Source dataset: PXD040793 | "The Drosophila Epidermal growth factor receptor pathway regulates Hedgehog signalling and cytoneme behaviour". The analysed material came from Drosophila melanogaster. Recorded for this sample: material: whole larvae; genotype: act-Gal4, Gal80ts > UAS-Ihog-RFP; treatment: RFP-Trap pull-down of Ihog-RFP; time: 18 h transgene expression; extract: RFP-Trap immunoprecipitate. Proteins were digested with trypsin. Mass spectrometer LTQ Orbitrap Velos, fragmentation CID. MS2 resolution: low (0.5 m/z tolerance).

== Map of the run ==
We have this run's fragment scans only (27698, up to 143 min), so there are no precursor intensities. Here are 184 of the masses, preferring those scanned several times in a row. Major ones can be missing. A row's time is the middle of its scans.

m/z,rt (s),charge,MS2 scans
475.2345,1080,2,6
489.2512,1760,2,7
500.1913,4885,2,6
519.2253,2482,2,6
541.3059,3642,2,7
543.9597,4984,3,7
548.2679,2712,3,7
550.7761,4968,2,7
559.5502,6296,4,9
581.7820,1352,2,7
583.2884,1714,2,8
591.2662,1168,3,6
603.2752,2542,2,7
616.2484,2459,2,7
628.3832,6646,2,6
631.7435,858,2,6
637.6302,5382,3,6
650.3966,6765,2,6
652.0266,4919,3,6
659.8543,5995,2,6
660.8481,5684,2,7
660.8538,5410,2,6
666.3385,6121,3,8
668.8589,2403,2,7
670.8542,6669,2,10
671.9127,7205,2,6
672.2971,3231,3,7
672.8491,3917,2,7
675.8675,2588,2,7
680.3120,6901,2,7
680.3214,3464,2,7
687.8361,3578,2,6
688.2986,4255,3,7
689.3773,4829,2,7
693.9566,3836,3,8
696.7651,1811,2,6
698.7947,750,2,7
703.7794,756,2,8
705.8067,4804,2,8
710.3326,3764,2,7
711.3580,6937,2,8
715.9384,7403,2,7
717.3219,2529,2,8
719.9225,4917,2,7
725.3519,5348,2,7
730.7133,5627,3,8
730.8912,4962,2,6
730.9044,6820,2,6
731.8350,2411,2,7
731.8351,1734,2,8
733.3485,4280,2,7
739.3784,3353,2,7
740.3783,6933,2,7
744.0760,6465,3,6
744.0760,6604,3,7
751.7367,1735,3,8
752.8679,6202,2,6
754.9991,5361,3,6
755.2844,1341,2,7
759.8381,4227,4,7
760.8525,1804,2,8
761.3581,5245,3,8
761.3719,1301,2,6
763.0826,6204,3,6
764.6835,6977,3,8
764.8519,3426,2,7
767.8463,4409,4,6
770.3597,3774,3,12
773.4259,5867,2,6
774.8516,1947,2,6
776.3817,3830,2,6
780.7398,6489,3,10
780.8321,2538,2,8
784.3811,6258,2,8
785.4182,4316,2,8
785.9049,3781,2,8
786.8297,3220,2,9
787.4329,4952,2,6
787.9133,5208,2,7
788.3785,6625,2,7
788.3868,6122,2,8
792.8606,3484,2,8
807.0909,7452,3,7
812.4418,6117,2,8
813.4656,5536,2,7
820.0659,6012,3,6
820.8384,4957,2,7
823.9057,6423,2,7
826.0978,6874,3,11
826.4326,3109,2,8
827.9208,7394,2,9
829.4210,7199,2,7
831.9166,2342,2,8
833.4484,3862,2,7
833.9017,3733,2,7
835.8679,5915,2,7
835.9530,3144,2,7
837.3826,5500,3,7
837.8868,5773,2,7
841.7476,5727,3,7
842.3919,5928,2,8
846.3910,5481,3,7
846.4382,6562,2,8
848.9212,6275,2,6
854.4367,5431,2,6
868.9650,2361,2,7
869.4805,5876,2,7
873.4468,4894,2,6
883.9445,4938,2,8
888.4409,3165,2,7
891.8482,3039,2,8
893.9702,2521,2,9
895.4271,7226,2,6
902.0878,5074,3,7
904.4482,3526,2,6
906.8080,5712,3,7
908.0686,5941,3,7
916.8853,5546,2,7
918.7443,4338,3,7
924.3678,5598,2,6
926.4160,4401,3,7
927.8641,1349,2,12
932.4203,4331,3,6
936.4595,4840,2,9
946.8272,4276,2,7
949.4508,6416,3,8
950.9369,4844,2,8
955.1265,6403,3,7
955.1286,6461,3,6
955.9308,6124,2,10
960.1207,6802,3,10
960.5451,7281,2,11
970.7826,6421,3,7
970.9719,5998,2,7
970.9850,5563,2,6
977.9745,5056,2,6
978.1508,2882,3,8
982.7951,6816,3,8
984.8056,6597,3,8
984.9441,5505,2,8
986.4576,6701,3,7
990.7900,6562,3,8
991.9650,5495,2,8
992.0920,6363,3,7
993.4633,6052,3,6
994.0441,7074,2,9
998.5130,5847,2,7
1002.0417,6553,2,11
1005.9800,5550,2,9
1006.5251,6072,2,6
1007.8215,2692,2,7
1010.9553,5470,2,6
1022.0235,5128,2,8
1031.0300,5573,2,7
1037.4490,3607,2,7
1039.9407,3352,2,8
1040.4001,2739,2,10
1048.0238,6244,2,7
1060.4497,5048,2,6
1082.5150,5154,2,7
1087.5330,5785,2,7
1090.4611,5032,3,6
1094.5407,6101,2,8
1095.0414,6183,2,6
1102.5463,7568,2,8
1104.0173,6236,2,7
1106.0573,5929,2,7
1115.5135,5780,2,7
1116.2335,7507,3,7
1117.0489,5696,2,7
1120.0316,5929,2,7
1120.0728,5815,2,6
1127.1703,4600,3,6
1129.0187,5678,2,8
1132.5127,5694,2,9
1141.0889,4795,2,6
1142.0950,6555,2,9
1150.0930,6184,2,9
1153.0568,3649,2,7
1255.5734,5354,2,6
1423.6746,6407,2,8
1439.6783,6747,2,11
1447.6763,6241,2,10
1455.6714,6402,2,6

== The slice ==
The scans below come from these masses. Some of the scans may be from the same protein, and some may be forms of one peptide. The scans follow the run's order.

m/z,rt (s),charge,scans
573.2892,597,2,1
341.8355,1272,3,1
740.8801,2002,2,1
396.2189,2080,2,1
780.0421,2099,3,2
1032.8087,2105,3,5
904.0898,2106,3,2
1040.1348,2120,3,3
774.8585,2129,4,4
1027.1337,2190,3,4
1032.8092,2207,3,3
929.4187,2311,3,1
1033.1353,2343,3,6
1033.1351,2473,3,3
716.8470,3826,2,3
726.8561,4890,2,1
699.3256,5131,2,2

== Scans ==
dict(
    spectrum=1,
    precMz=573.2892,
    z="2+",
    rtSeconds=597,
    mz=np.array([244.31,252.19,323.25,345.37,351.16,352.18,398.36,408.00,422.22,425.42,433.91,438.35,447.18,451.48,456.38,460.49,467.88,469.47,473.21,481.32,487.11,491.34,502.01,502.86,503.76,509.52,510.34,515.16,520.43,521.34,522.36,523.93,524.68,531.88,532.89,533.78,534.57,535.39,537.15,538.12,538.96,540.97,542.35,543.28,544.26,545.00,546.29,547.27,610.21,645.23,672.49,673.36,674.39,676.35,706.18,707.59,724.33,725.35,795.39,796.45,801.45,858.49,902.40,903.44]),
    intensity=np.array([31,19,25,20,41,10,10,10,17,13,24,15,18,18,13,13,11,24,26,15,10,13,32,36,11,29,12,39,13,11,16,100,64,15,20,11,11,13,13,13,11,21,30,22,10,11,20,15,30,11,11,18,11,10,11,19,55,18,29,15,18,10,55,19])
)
Best candidate: [-17.0265]-QPAAANHQTPK
Chance of being right: 0.99
Not ruled out: none found
Peak identities: b_9 at 902.40, y_6 at 724.33, b_4 at 351.16, y_2 at 244.31, y_5 at 610.21, y_7 at 795.39, y_4 at 473.21, a_4 at 323.25, y_8²⁺ at 433.91, y_9²⁺ at 469.47, b_9+i at 903.44, a_3 at 252.19, b_8 at 801.45, b_7 at 673.36, y_6+i at 725.35, b_5 at 422.22, y_7+i at 796.45, y_7²⁺ at 398.36, b_4+i at 352.18

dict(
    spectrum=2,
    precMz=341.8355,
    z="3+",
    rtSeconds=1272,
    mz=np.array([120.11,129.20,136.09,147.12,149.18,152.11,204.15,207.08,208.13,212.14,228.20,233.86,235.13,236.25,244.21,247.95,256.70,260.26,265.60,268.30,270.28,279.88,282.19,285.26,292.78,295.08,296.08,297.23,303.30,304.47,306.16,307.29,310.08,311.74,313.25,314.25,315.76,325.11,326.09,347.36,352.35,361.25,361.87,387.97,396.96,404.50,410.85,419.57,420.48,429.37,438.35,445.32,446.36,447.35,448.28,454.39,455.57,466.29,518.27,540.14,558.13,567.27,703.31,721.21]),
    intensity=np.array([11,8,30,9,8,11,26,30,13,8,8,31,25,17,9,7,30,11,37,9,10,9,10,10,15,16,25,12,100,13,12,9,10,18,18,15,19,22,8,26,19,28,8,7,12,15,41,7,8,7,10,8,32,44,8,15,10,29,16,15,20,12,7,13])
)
Best candidate: EHGSFYVGK
Chance of being right: 0.98
Not ruled out: none found
Peak identities: y_3 at 303.30, b_7²⁺ at 410.85, y_4²⁺ at 233.86, Y immonium at 136.09, y_4 at 466.29, b_6²⁺ at 361.25, y_2 at 204.15, a_3 at 296.08, b_5 at 558.13, b_6 at 721.21, b_3-H2O at 306.16, F immonium at 120.11, y_1 at 147.12, b_5²⁺ at 279.88, b_6-H2O at 703.31

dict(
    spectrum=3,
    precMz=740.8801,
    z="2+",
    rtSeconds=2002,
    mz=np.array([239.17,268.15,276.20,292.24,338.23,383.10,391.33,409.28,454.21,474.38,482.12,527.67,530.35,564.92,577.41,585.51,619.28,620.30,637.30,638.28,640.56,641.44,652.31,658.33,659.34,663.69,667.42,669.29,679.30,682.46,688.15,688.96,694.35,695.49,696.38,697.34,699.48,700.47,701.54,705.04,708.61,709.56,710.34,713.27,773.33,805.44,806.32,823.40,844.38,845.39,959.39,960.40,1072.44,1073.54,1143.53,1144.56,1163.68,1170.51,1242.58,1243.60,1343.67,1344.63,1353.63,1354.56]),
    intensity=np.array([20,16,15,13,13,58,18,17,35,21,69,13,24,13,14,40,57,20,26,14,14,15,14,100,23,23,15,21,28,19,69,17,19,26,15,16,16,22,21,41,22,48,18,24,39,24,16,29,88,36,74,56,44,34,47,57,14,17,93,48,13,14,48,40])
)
Best candidate: HTVALDADQNQIR
Chance of being right: 0.99
Not ruled out: none found
Peak identities: y_5 at 658.33, y_11 at 1242.58, y_7 at 844.38, y_8 at 959.39, b_6-H2O at 619.28, y_8+i at 960.40, y_11+i at 1243.60, y_10 at 1143.53, y_9 at 1072.44, y_6 at 773.33, y_7+i at 845.39, y_9+i at 1073.54, b_8 at 823.40, b_6 at 637.30, y_4 at 530.35, y_5+i at 659.34, b_2 at 239.17, b_6-H2O+i at 620.30, b_4 at 409.28, b_6+i at 638.28, b_3 at 338.23, y_12 at 1343.67

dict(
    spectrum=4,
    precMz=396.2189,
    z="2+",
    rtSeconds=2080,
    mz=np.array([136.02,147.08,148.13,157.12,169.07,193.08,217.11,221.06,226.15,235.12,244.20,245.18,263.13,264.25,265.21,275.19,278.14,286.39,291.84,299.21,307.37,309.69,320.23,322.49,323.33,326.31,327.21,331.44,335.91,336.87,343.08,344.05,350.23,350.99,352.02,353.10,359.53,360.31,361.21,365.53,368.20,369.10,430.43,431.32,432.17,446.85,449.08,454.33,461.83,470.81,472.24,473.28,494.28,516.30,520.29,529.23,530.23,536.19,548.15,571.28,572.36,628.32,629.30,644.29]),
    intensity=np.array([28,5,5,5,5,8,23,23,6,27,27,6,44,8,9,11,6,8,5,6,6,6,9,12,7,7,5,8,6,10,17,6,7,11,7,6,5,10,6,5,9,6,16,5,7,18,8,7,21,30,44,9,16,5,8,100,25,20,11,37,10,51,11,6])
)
Best candidate: YGVIDPK
Chance of being right: 0.75
Not ruled out: YGVEVPK, 0.15
Peak identities for the leading candidate: y_6 at 628.32, y_4 at 472.24, y_5 at 571.28, y_2 at 244.20, b_2 at 221.06, b_5 at 548.15, y_6+i at 629.30, y_5+i at 572.36, y_4+i at 473.28, b_3 at 320.23, y_5²⁺ at 286.39, a_2 at 193.08, a_5 at 520.29, y_4-H2O at 454.33, y_2-H2O at 226.15, y_1 at 147.08

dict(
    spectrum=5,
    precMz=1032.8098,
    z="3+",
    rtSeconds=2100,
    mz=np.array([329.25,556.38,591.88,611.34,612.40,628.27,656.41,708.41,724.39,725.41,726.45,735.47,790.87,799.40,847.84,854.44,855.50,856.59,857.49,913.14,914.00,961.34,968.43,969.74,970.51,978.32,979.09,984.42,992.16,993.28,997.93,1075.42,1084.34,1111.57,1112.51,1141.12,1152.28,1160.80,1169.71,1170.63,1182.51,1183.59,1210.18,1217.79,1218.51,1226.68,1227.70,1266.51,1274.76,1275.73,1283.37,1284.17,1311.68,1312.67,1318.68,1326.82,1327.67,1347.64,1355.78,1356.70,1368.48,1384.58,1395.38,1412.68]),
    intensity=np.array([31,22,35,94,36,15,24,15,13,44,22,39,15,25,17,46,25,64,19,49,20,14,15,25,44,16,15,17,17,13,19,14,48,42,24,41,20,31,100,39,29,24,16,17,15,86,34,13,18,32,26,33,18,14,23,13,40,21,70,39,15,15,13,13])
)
Best candidate: AGGSNGSNNGNNNNLNQSAEAGSIENPGKPGR
Chance of being right: 0.99
Not ruled out: none found
Peak identities: y_23²⁺ at 1169.71, y_6 at 611.34, y_24²⁺ at 1226.68, y_27²⁺ at 1355.78, y_17²⁺ at 856.59, y_18²⁺ at 913.14, y_21²⁺ at 1084.34, y_8 at 854.44, y_7 at 725.41, y_11 at 1111.57, y_22²⁺ at 1141.12, y_15²⁺ at 735.47, y_6+i at 612.40, y_12²⁺ at 591.88, y_3 at 329.25, y_12 at 1182.51, y_16²⁺ at 799.40, y_8+i at 855.50, y_13²⁺ at 656.41, y_11+i at 1112.51, y_12+i at 1183.59, y_11²⁺ at 556.38, y_7+i at 726.45, y_25-H2O²⁺ at 1274.76, y_13 at 1311.68, b_21-H2O²⁺ or y_30-H2O³⁺ at 984.42, b_15-NH3 at 1368.48, b_29²⁺ at 1384.58, y_7-NH3 at 708.41, y_13+i at 1312.67, y_28²⁺ at 1412.68

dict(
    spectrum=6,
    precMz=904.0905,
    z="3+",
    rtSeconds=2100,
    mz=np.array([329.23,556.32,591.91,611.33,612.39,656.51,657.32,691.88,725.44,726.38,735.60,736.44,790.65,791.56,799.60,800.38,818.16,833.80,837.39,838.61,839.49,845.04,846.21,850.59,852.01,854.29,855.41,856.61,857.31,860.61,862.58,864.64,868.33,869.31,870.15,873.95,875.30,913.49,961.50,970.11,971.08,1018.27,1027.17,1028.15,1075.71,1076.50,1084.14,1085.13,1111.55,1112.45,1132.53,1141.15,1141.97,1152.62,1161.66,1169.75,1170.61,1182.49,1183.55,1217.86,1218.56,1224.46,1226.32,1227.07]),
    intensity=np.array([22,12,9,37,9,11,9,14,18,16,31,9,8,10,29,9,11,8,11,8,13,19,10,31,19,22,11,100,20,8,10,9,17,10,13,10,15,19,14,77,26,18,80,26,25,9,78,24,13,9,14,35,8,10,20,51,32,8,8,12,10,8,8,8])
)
Relative to scan 5, this peptide measures about 386.16 Da lighter. The peaks in common include that scan's y_13²⁺, y_15²⁺, y_16²⁺, y_17²⁺, y_21²⁺, y_22²⁺, y_23²⁺ and y_24²⁺.
Best candidate: GSNNGNNNNLNQSAEAGSIENPGKPGR
Chance of being right: 0.99
Not ruled out: none found
Peak identities: y_17²⁺ at 856.61, y_20²⁺ at 1027.17, y_21²⁺ at 1084.14, y_19²⁺ at 970.11, y_23²⁺ at 1169.75, y_6 at 611.33, y_22²⁺ at 1141.15, y_15²⁺ at 735.60, y_16²⁺ at 799.60, y_3 at 329.23, y_8 at 854.29, y_7 at 725.44, b_9-H2O at 868.33, y_14²⁺ at 691.88, y_11 at 1111.55, y_11²⁺ at 556.32, y_13²⁺ at 656.51, y_8-NH3 at 837.39, y_8+i at 855.41, b_9-H2O+i at 869.31, y_11+i at 1112.45, y_12²⁺ at 591.91, y_6+i at 612.39, b_12-NH3 at 1224.46, y_24²⁺ at 1227.07

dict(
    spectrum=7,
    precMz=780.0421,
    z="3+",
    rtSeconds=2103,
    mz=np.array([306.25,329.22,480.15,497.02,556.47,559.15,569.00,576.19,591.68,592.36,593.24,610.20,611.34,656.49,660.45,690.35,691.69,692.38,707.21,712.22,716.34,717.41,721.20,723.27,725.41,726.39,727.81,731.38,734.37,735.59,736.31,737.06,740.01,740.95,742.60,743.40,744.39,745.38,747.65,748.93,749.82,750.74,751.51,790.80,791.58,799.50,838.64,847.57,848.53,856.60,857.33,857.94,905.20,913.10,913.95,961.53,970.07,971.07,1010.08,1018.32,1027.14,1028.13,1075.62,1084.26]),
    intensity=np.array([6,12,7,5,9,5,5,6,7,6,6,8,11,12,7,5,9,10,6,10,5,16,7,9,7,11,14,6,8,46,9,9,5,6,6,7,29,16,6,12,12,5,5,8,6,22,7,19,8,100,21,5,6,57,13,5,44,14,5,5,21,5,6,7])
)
Relative to scan 6, this peptide measures about 372.15 Da lighter. Shared peaks include that scan's y_13²⁺, y_14²⁺, y_15²⁺, y_16²⁺, y_17²⁺, y_19²⁺, y_20²⁺ and y_21²⁺.
Best candidate: GNNNNLNQSAEAGSIENPGKPGR
Chance of being right: 0.99
Not ruled out: none found
Peak identities: y_17²⁺ at 856.60, y_18²⁺ or b_18²⁺ at 913.10, y_15²⁺ at 735.59, y_19²⁺ at 970.07, y_16²⁺ at 799.50, y_20²⁺ at 1027.14, y_17-H2O²⁺ at 847.57, y_13²⁺ at 656.49, y_3 at 329.22, y_15-H2O²⁺ at 726.39, y_6 at 611.34, y_14²⁺ at 691.69, b_7-H2O or y_21³⁺ at 723.27, y_11²⁺ at 556.47, b_6-NH3 at 610.20, y_7 at 725.41, y_21²⁺ at 1084.26

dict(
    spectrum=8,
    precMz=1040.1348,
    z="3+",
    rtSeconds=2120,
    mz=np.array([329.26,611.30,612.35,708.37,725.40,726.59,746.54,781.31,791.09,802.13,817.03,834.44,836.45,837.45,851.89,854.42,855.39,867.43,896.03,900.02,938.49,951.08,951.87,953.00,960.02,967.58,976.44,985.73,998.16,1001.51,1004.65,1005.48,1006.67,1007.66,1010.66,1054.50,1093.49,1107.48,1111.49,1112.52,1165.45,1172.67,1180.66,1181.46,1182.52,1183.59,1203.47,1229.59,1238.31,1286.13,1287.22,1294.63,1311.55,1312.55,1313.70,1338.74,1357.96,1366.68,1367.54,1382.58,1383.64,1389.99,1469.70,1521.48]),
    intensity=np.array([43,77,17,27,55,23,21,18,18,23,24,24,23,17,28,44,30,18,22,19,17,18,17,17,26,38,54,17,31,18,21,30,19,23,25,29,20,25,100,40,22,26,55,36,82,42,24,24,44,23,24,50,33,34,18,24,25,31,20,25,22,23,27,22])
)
Best candidate: unidentified

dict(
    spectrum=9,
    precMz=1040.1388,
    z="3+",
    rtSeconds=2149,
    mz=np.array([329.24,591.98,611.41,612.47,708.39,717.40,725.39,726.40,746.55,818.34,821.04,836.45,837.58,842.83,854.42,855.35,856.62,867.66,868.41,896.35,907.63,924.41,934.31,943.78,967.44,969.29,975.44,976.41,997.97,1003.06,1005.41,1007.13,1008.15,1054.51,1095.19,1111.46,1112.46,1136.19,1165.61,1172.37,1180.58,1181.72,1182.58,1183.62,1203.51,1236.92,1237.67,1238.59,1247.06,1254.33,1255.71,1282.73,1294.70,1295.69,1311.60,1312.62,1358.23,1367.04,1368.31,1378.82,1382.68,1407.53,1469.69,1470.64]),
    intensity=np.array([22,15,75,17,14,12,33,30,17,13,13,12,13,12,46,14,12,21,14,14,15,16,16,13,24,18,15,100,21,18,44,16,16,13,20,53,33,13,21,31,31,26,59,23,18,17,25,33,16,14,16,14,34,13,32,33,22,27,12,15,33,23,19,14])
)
Best candidate: unassigned

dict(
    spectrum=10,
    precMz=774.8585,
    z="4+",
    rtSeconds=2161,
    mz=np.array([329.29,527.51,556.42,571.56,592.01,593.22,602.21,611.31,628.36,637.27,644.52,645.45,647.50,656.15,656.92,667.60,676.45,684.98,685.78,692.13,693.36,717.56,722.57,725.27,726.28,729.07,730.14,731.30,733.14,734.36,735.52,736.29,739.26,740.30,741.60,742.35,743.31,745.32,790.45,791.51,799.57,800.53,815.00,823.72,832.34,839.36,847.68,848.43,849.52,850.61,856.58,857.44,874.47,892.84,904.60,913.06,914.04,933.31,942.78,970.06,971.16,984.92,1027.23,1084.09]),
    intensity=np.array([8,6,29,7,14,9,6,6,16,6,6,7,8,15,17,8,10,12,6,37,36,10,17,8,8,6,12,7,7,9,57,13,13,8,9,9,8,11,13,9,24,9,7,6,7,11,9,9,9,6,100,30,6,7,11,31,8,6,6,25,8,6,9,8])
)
Same neutral mass as scan 5, in a different charge state. Shared peaks include scan 5's y_7, y_11²⁺, y_12²⁺, y_15²⁺, y_16²⁺, y_17²⁺, y_18²⁺ and y_21²⁺.
Best candidate: AGGSNGSNNGNNNNLNQSAEAGSIENPGKPGR
Chance of being right: 0.99
Not ruled out: none found
Peak identities: y_17²⁺ at 856.58, y_15²⁺ at 735.52, y_14²⁺ at 692.13, y_18²⁺ at 913.06, y_11²⁺ at 556.42, y_19²⁺ at 970.06, y_16²⁺ at 799.57, y_12²⁺ at 592.01, y_20²⁺ at 1027.23, b_9-NH3 at 742.35, y_7 at 725.27, y_3 at 329.29, y_21²⁺ at 1084.09, b_8 at 645.45, y_6 at 611.31

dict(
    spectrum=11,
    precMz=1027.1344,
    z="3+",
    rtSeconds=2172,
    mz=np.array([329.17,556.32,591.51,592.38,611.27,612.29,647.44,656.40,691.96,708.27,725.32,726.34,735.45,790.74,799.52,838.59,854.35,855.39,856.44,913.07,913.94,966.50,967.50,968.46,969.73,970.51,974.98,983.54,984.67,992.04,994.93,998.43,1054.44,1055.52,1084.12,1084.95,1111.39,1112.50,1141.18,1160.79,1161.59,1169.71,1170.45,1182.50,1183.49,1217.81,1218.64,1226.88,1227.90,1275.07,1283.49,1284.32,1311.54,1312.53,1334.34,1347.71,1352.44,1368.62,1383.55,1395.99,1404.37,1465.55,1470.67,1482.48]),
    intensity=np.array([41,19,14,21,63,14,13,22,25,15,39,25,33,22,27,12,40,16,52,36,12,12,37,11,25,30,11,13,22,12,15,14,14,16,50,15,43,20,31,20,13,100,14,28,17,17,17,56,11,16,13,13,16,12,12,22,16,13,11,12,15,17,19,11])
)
Best candidate: AGGSNGSN[-17.0265]NGNNNNLNQSAEAGSIENPGKPGR
Chance of being right: 0.15
Not ruled out: AGGSNGSNNGN[-17.0265]NNNLNQSAEAGSIENPGKPGR, 0.15; AGGSNGSNN[-17.0265]GNNNNLNQSAEAGSIENPGKPGR, 0.15; AGGSN[-17.0265]GSNNGNNNNLNQSAEAGSIENPGKPGR, 0.10; something else, 0.45
Peak identities for the leading candidate: y_23²⁺ at 1169.71, y_6 at 611.27, y_24²⁺ at 1226.88, y_17²⁺ at 856.44, y_21²⁺ at 1084.12, y_11 at 1111.39, y_3 at 329.17, y_8 at 854.35, y_7 at 725.32, y_9 at 967.50, y_18²⁺ at 913.07, y_15²⁺ at 735.45, y_22²⁺ at 1141.18, y_12 at 1182.50, y_16²⁺ at 799.52, y_14²⁺ at 691.96, y_13²⁺ at 656.40, y_30³⁺ or b_21²⁺ at 984.67, y_11+i at 1112.50, y_11²⁺ at 556.32, y_12+i at 1183.49, y_25²⁺ at 1275.07, y_13 at 1311.54, y_8+i at 855.39, y_28²⁺ at 1404.37, y_7-NH3 at 708.27, y_6+i at 612.29, y_10 at 1054.44, b_15 at 1368.62, b_27²⁺ at 1283.49, y_13+i at 1312.53, b_16 at 1482.48, y_9+i at 968.46

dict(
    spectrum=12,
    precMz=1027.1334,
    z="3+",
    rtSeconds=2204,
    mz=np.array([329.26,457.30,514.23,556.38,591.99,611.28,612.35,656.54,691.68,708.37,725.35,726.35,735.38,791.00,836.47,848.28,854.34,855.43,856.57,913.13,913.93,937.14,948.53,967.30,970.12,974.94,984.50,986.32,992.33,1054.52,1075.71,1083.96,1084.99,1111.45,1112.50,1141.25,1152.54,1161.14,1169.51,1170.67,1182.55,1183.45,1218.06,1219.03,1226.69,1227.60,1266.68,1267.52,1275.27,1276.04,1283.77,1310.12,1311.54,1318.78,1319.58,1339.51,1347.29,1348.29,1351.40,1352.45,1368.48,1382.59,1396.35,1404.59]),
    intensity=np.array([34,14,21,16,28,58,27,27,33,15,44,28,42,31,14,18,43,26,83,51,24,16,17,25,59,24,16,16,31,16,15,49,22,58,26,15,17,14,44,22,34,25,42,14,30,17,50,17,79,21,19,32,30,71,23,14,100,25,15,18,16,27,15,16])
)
Best candidate: AGGSNGSNN[-17.0265]GNNNNLNQSAEAGSIENPGKPGR
Chance of being right: 0.25
Not ruled out: AGGSNGSNNGNN[-17.0265]NNLNQSAEAGSIENPGKPGR, 0.10; AGGSNGSNNGNNN[-17.0265]NLNQSAEAGSIENPGKPGR, 0.10; AGGSNGSN[-17.0265]NGNNNNLNQSAEAGSIENPGKPGR, 0.10; something else, 0.45
Peak identities for the leading candidate: y_27²⁺ at 1347.29, y_17²⁺ at 856.57, y_25²⁺ at 1275.27, y_26²⁺ at 1318.78, y_19²⁺ at 970.12, y_11 at 1111.45, y_6 at 611.28, y_18²⁺ at 913.13, y_21²⁺ at 1083.96, y_23²⁺ at 1169.51, y_7 at 725.35, y_8 at 854.34, y_15²⁺ at 735.38, y_24²⁺ at 1218.06, y_3 at 329.26, y_12 at 1182.55, y_13 at 1311.54, y_12²⁺ at 591.99, y_14 at 1382.59, y_6+i at 612.35, y_13²⁺ at 656.54, y_8+i at 855.43, y_11+i at 1112.50, y_12+i at 1183.45, y_9 at 967.30, y_5 at 514.23, b_27²⁺ at 1283.77, y_28²⁺ at 1404.59, b_15 at 1368.48, y_10 at 1054.52, y_11²⁺ at 556.38, b_13 or y_22²⁺ at 1141.25, y_7-NH3 at 708.37, b_15-NH3 at 1351.40, y_4 at 457.30

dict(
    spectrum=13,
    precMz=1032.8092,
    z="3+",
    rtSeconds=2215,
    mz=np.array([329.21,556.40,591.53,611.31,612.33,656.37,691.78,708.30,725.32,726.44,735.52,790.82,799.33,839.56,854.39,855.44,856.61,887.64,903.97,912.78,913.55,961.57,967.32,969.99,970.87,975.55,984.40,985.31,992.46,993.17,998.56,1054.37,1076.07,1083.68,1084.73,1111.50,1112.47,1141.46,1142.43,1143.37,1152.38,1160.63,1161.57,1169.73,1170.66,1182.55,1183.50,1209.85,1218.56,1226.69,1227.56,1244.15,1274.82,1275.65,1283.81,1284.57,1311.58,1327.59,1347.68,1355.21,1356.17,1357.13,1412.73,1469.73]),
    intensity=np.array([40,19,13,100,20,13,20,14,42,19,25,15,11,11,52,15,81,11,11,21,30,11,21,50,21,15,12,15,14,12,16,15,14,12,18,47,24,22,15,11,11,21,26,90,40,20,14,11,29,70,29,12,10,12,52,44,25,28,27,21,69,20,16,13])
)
Same neutral mass as scan 10, in a different charge state. Recurring here: scan 10's y_6, y_7, y_11²⁺, y_14²⁺, y_15²⁺, y_17²⁺, y_18²⁺ and y_19²⁺.
Best candidate: AGGSNGSNNGNNNNLNQSAEAGSIENPGKPGR
Chance of being right: 0.99
Not ruled out: none found
Peak identities: y_6 at 611.31, y_23²⁺ at 1169.73, y_17²⁺ at 856.61, y_24²⁺ at 1226.69, y_8 at 854.39, y_25²⁺ at 1283.81, y_19²⁺ at 969.99, y_11 at 1111.50, y_7 at 725.32, y_3 at 329.21, y_26²⁺ at 1327.59, y_15²⁺ at 735.52, y_13 at 1311.58, y_11+i at 1112.47, y_22²⁺ or b_13-NH3 at 1141.46, y_18²⁺ at 912.78, y_23-H2O²⁺ at 1160.63, y_12 at 1182.55, y_6+i at 612.33, y_14²⁺ at 691.78, y_7+i at 726.44, y_11²⁺ at 556.40, y_28²⁺ at 1412.73, y_10 at 1054.37, y_8+i at 855.44, y_12+i at 1183.50, y_7-NH3 at 708.30, y_15 at 1469.73, y_13²⁺ at 656.37, y_16²⁺ or b_10-NH3 at 799.33

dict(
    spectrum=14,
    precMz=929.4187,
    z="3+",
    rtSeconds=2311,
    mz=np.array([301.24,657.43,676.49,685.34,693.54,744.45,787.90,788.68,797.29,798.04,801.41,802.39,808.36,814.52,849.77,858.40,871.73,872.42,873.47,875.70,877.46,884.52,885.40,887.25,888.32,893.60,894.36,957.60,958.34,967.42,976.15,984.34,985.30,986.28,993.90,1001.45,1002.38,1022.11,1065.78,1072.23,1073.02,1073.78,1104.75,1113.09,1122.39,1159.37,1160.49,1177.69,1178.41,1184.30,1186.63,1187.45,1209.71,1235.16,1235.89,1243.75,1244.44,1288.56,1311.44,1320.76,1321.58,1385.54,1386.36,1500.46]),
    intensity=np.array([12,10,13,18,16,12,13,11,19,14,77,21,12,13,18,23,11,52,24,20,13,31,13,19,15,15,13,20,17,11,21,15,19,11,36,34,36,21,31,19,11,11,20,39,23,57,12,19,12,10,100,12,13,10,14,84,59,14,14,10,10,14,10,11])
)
Relative to scan 13, the neutral mass is about 310.17 Da lighter. Moved by the same mass: scan 13's y_6 to 301.24 (y_3 here), y_10 to 744.45 (y_7 here), y_11 to 801.41 (y_8 here), y_12 to 872.42 (y_9 here), y_13 to 1001.45 (y_10 here).
Best candidate: AGGSNGSNNGNNNNLNQSAEAGSIENPGK
Chance of being right: 0.90
Not ruled out: none found
Peak identities: b_25²⁺ at 1186.63, b_26²⁺ at 1243.75, y_8 at 801.41, y_12 at 1159.37, y_9 at 872.42, b_24-H2O²⁺ at 1113.09, b_21²⁺ at 993.90, y_10 at 1001.45, b_23²⁺ at 1065.78, b_19-H2O²⁺ at 884.52, y_9+i at 873.47, y_8+i at 802.39, b_22²⁺ at 1022.11, b_25-H2O²⁺ at 1177.69, b_20²⁺ at 958.34, b_15²⁺ at 693.54, b_21-H2O²⁺ or y_10-NH3 at 984.34, b_19²⁺ at 893.60, b_15 at 1385.54, b_17²⁺ at 814.52, y_7 at 744.45, y_3 at 301.24, y_12+i at 1160.49, b_28²⁺ or y_27-H2O²⁺ at 1320.76, y_6 at 657.43, b_15+i at 1386.36

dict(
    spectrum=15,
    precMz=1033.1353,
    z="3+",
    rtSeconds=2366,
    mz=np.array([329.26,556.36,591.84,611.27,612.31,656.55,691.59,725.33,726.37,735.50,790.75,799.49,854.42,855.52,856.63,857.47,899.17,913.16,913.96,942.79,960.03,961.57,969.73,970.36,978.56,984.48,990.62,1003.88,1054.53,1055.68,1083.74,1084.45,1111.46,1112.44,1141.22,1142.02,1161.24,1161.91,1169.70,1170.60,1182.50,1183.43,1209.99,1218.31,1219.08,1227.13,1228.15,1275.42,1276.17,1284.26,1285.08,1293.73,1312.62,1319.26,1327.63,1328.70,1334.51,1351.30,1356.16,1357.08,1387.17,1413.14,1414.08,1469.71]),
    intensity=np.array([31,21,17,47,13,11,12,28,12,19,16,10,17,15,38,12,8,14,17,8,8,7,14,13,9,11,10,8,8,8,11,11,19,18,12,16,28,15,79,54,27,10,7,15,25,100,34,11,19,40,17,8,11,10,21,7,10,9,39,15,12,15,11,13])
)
Relative to scan 5, the neutral mass is about 0.98 Da heavier. The peaks in common include that scan's y_16²⁺, y_18²⁺, y_21²⁺, y_22²⁺, y_23²⁺, y_24²⁺, y_27²⁺ and y_28²⁺.
Best candidate: AGGSNGSNN[+0.9840]GNNNNLNQSAEAGSIENPGKPGR
Chance of being right: 0.60
Not ruled out: AGGSNGSNNGNNNN[+0.9840]LNQSAEAGSIENPGKPGR, 0.10; AGGSNGSNNGNNN[+0.9840]NLNQSAEAGSIENPGKPGR, 0.05; AGGSNGSNNGNNNNLN[+0.9840]QSAEAGSIENPGKPGR, 0.05; something else, 0.20
Peak identities for the leading candidate: y_24²⁺ at 1227.13, y_23²⁺ at 1169.70, y_6 at 611.27, y_25²⁺ at 1284.26, y_27²⁺ at 1356.16, y_17²⁺ or y_25³⁺ at 856.63, y_3 at 329.26, y_7 at 725.33, y_12 at 1182.50, y_26²⁺ at 1327.63, y_11²⁺ at 556.36, y_15²⁺ at 735.50, y_11 at 1111.46, y_12²⁺ at 591.84, y_8 at 854.42, y_28²⁺ at 1413.14, y_18²⁺ at 913.16, y_15 at 1469.71, y_19²⁺ at 970.36, y_6+i at 612.31, y_7+i at 726.37, y_22²⁺ at 1141.22, y_21²⁺ at 1084.45, y_12+i at 1183.43, y_16²⁺ at 799.49, y_30³⁺ at 990.62, y_10 at 1054.53, y_28³⁺ at 942.79, y_13-H2O at 1293.73

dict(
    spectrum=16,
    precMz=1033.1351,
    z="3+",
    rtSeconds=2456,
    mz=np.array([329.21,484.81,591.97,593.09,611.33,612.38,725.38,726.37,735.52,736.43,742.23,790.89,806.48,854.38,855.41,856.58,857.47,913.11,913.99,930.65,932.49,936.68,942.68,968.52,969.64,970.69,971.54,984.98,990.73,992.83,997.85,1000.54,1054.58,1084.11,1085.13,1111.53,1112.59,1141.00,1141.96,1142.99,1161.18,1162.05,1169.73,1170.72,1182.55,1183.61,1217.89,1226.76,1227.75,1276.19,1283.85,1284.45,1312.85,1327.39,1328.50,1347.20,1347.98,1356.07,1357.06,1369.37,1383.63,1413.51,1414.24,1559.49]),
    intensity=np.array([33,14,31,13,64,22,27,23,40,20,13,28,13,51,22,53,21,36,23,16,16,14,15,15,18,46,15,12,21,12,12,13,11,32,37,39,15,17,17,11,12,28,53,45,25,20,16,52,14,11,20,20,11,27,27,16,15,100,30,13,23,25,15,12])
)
Relative to scan 5, this peptide measures about 0.98 Da heavier. Shared peaks include scan 5's y_15²⁺, y_17²⁺, y_18²⁺, y_21²⁺, y_22²⁺, y_23²⁺, y_24²⁺ and y_27²⁺.
Best candidate: AGGSNGSNN[+0.9840]GNNNNLNQSAEAGSIENPGKPGR
Chance of being right: 0.55
Not ruled out: AGGSN[+0.9840]GSNNGNNNNLNQSAEAGSIENPGKPGR, 0.20; AGGSNGSN[+0.9840]NGNNNNLNQSAEAGSIENPGKPGR, 0.15
Peak identities for the leading candidate: y_27²⁺ at 1356.07, y_6 at 611.33, y_23²⁺ at 1169.73, y_17²⁺ at 856.58, y_24²⁺ at 1226.76, y_8 at 854.38, y_15²⁺ at 735.52, y_11 at 1111.53, y_18²⁺ at 913.11, y_3 at 329.21, y_21²⁺ at 1084.11, y_12²⁺ at 591.97, y_7 at 725.38, y_28²⁺ at 1413.51, y_12 at 1182.55, y_6+i at 612.38, y_8+i at 855.41, y_30³⁺ at 990.73, y_12+i at 1183.61, y_22²⁺ at 1141.00, y_27-H2O²⁺ at 1347.20, y_11+i at 1112.59, y_28³⁺ at 942.68, y_10 at 1054.58

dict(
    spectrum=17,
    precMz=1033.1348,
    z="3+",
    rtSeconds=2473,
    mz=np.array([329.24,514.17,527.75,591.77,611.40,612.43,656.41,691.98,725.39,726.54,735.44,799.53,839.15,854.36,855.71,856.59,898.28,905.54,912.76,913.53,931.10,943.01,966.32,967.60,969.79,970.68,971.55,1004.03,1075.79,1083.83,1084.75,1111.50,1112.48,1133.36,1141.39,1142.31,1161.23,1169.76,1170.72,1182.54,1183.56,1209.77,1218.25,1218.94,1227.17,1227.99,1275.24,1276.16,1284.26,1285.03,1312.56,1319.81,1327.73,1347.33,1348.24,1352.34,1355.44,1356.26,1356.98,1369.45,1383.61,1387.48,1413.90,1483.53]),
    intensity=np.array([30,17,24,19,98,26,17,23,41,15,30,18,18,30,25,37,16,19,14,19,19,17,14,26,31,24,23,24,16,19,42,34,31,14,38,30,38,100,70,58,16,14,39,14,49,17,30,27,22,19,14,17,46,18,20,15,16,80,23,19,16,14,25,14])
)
Best candidate: AGGSNGSNN[+0.9840]GNNNNLNQSAEAGSIENPGKPGR
Chance of being right: 0.50
Not ruled out: AGGSNGSNNGN[+0.9840]NNNLNQSAEAGSIENPGKPGR, 0.15; AGGSNGSNNGNNN[+0.9840]NLNQSAEAGSIENPGKPGR, 0.10; AGGSNGSNNGNNNN[+0.9840]LNQSAEAGSIENPGKPGR, 0.05; something else, 0.20
Peak identities for the leading candidate: y_23²⁺ at 1169.76, y_6 at 611.40, y_27²⁺ at 1356.26, y_12 at 1182.54, y_24²⁺ at 1227.17, y_26²⁺ at 1327.73, y_7 at 725.39, y_22²⁺ or b_13-H2O at 1141.39, y_17²⁺ or y_25³⁺ at 856.59, y_11 at 1111.50, y_19²⁺ at 969.79, y_15²⁺ at 735.44, y_8 at 854.36, y_3 at 329.24, y_9 at 967.60, y_6+i at 612.43, y_14²⁺ at 691.98, y_25²⁺ at 1284.26, y_12²⁺ at 591.77, b_15-NH3 at 1369.45, y_21²⁺ at 1083.83, y_16²⁺ at 799.53, y_27-H2O²⁺ at 1347.33, y_5 or b_7-NH3 at 514.17, y_13²⁺ at 656.41, y_12+i at 1183.56, y_7+i at 726.54, y_18²⁺ at 912.76

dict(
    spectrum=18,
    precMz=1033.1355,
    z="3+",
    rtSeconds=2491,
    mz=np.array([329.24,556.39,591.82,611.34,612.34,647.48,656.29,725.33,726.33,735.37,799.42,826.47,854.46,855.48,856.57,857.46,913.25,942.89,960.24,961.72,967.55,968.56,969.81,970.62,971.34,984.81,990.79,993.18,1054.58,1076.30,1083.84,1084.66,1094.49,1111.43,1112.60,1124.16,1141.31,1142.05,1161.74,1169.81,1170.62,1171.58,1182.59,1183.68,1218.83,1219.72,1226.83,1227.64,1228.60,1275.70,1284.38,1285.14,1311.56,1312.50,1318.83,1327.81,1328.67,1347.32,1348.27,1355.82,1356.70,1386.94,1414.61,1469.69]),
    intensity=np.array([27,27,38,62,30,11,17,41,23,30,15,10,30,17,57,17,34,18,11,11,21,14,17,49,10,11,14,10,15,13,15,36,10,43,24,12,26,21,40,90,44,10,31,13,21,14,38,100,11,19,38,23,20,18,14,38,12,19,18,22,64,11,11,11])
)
Best candidate: AGGSNGSNN[+0.9840]GNNNNLNQSAEAGSIENPGKPGR
Chance of being right: 0.35
Not ruled out: AGGSN[+0.9840]GSNNGNNNNLNQSAEAGSIENPGKPGR, 0.10; AGGSNGSNNGNNNN[+0.9840]LNQSAEAGSIENPGKPGR, 0.10; AGGSNGSNNGNNN[+0.9840]NLNQSAEAGSIENPGKPGR, 0.10; something else, 0.35
Peak identities for the leading candidate: y_23²⁺ at 1169.81, y_6 at 611.34, y_17²⁺ at 856.57, y_11 at 1111.43, y_7 at 725.33, y_24²⁺ at 1226.83, y_26²⁺ at 1327.81, y_25²⁺ at 1284.38, y_12²⁺ at 591.82, y_18²⁺ at 913.25, y_12 at 1182.59, y_6+i at 612.34, y_8 at 854.46, y_15²⁺ at 735.37, y_3 at 329.24, y_11²⁺ at 556.39, y_22²⁺ or b_13-H2O at 1141.31, y_11+i at 1112.60, y_7+i at 726.33, y_9 at 967.55, y_13 at 1311.56, y_13+i at 1312.50, y_13²⁺ at 656.29, y_8+i at 855.48, y_19²⁺ at 969.81, y_16²⁺ at 799.42, y_10 at 1054.58, y_9+i at 968.56, y_12+i at 1183.68, y_15 at 1469.69, y_11-NH3 at 1094.49

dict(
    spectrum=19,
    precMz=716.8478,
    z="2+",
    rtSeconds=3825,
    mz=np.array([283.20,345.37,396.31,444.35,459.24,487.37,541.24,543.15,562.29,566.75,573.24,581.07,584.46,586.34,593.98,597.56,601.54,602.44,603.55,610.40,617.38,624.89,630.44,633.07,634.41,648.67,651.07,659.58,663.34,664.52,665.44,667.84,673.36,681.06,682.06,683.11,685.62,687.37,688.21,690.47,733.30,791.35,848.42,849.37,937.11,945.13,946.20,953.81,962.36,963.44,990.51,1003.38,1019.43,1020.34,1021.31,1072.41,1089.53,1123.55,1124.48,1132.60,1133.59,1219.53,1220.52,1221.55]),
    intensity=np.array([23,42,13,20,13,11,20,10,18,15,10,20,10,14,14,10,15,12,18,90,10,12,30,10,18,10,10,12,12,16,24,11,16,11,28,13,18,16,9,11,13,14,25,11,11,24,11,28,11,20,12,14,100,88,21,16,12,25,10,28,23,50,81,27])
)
Best candidate: NVSLGNDC[+57.0215]EVGLR
Chance of being right: 0.99
Not ruled out: none found
Peak identities: y_9 at 1019.43, y_11²⁺ at 610.40, y_11 at 1219.53, y_3 at 345.37, y_10 at 1132.60, y_7 at 848.42, y_10+i at 1133.59, b_3-H2O at 283.20, y_4 at 444.35, y_6 at 733.30, b_4-H2O at 396.31, y_8 at 962.36, y_7+i at 849.37, y_5 at 573.24

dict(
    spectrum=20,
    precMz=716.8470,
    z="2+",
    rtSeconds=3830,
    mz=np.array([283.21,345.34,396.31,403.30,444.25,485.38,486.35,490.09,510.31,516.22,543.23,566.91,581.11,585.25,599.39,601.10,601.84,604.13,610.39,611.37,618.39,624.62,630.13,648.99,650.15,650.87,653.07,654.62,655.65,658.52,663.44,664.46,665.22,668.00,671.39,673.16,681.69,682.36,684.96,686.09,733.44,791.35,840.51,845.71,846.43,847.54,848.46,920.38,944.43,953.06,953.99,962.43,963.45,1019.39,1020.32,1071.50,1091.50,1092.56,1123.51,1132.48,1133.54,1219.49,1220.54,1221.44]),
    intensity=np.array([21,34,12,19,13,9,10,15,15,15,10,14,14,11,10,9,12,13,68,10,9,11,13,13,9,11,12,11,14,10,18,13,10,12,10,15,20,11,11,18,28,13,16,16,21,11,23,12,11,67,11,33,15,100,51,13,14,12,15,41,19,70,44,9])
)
The same precursor as scan 19 and at about the same time. Recurring here: that scan's y_4, y_6, y_7, y_8, y_9, y_10, y_11 and y_11²⁺.
Best candidate: NVSLGNDC[+57.0215]EVGLR
Chance of being right: 0.99
Not ruled out: none found
Peak identities: y_9 at 1019.39, y_11 at 1219.49, y_11²⁺ at 610.39, y_9+i at 1020.32, y_11+i at 1220.54, y_10 at 1132.48, y_3 at 345.34, y_8 at 962.43, y_6 at 733.44, y_7 at 848.46, b_3-H2O at 283.21, y_10+i at 1133.54, y_8+i at 963.45, y_9²⁺ at 510.31, y_10²⁺ at 566.91, y_4 at 444.25, b_10-NH3 at 1071.50, b_4-H2O at 396.31, b_6 at 585.25, y_8-H2O at 944.43, b_7-H2O at 682.36

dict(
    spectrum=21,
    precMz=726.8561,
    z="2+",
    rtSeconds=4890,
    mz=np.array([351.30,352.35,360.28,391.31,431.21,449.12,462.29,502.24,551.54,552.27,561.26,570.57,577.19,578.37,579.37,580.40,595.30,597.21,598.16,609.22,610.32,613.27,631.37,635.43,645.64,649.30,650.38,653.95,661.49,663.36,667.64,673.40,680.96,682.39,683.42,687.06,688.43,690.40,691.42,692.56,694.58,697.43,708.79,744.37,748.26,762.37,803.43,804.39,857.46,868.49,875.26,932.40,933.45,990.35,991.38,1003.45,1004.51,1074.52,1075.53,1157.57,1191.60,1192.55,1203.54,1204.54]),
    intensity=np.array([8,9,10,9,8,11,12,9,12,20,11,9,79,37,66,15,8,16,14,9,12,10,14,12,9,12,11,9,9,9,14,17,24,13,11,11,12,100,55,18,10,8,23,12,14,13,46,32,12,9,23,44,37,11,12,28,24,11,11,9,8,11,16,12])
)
Best candidate: FTEAAELIDAESR picked at isotope +1
Chance of being right: 0.99
Not ruled out: none found
Peak identities: y_6 at 690.40, y_5 at 577.19, y_6+i at 691.42, y_7 at 803.43, y_8 at 932.40, y_5+i at 578.37, y_9 at 1003.45, y_11 at 1203.54, b_7 at 762.37, b_8-H2O at 857.46, y_4 at 462.29, b_7-H2O at 744.37, y_11+i at 1204.54, b_6 at 649.30, b_4 at 449.12, y_10 at 1074.52, b_9 at 990.35, b_5-H2O or y_9²⁺ at 502.24, b_4-H2O at 431.21

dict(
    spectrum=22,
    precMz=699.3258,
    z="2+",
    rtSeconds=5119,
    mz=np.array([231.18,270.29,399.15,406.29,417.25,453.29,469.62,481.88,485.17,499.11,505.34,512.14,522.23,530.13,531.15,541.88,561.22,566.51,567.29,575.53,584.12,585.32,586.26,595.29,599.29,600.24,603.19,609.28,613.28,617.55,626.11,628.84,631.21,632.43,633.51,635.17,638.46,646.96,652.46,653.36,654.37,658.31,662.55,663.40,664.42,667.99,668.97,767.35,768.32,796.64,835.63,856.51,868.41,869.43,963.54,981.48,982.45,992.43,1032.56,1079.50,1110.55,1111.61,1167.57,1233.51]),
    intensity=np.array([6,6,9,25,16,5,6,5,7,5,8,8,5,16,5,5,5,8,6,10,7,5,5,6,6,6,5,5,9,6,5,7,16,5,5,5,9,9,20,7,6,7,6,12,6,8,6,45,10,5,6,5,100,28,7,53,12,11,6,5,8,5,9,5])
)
Best candidate: DDGELTDFVSTAK
Chance of being right: 0.99
Not ruled out: none found
Peak identities: y_8 at 868.41, y_9 at 981.48, y_7 at 767.35, y_8+i at 869.43, y_4 at 406.29, y_6 at 652.46, b_5 at 530.13, b_6 at 631.21, b_4 at 417.25, y_9+i at 982.45, b_9 at 992.43, y_7+i at 768.32, b_4-H2O at 399.15, y_11 at 1167.57, b_6-H2O at 613.28, b_5-H2O at 512.14, y_10 at 1110.55, y_5 at 505.34, y_9-H2O at 963.54, y_6+i at 653.36, b_2 at 231.18, b_10 at 1079.50, b_12-H2O at 1233.51, y_10+i at 1111.61, b_5+i at 531.15

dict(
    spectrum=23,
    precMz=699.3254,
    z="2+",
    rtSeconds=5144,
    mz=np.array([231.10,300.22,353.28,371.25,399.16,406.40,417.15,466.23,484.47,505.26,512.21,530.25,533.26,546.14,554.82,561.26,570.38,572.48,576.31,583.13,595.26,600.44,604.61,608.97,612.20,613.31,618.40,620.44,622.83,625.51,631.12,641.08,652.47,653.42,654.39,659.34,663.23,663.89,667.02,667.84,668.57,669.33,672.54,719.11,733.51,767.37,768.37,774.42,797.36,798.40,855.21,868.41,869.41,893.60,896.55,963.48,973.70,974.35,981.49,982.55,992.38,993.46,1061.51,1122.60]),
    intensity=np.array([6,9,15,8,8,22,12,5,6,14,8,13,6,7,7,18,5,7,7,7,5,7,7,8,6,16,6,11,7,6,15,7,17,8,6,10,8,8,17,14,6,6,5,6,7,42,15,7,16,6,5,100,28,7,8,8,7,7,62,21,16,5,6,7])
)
Same precursor as scan 22 and at about the same time. The peaks in common include scan 22's b_6, b_9, y_4, y_5, y_6, y_7, y_8 and y_9.
Best candidate: DDGELTDFVSTAK
Chance of being right: 0.99
Not ruled out: none found
Peak identities: y_8 at 868.41, y_9 at 981.49, y_7 at 767.37, y_8+i at 869.41, y_4 at 406.40, y_9+i at 982.55, y_6 at 652.47, b_9 at 992.38, b_6-H2O at 613.31, b_6 at 631.12, y_7+i at 768.37, y_5 at 505.26, b_5 at 530.25, b_4 at 417.15, b_5-H2O at 512.21, y_9-H2O at 963.48, y_6+i at 653.42, b_4-H2O at 399.16, b_9-H2O at 974.35, b_10-H2O at 1061.51, b_2 at 231.10, b_9+i at 993.46

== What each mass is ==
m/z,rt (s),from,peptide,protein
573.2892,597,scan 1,[-17.0265]-QPAAANHQTPK,Uro
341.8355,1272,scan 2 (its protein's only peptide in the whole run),EHGSFYVGK,RpL35A (rests on one peptide)
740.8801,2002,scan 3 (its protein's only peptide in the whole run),HTVALDADQNQIR,Spt5 (rests on one peptide)
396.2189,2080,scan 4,YGVIDPK (uncertain),"cora, if the peptide is right"
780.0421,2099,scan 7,GNNNNLNQSAEAGSIENPGKPGR,ihog
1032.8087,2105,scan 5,AGGSNGSNNGNNNNLNQSAEAGSIENPGKPGR,ihog
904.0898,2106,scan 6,GSNNGNNNNLNQSAEAGSIENPGKPGR,ihog
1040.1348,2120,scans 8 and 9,unassigned,-
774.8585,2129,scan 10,AGGSNGSNNGNNNNLNQSAEAGSIENPGKPGR,ihog
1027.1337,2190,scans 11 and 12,AGGSNGSNN[-17.0265]GNNNNLNQSAEAGSIENPGKPGR (only a guess),"ihog, if the peptide is right"
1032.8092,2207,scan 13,AGGSNGSNNGNNNNLNQSAEAGSIENPGKPGR,ihog
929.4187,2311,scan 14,AGGSNGSNNGNNNNLNQSAEAGSIENPGK,ihog
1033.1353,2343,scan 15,AGGSNGSNN[+0.9840]GNNNNLNQSAEAGSIENPGKPGR (site uncertain),ihog
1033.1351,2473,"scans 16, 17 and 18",AGGSNGSNN[+0.9840]GNNNNLNQSAEAGSIENPGKPGR (site uncertain),ihog
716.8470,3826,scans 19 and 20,NVSLGNDC[+57.0215]EVGLR,sno
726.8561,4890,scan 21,FTEAAELIDAESR picked at isotope +1,sno
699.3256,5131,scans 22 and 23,DDGELTDFVSTAK,sno

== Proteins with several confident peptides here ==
- Scans 5, 6, 7, 10, 13, 14, 15, 16 and 17: 4 peptides of Interference hedgehog (ihog, Q9VM64). These scans cover residues 830-861 of its 886 residues. Scans 11, 12 and 18 may belong here too.
- Scans 19, 20, 21, 22 and 23: 3 peptides of Protein strawberry notch (sno, A8JUV0). These scans cover residues 763-775, 837-849 and 1569-1581 of its 1653 residues.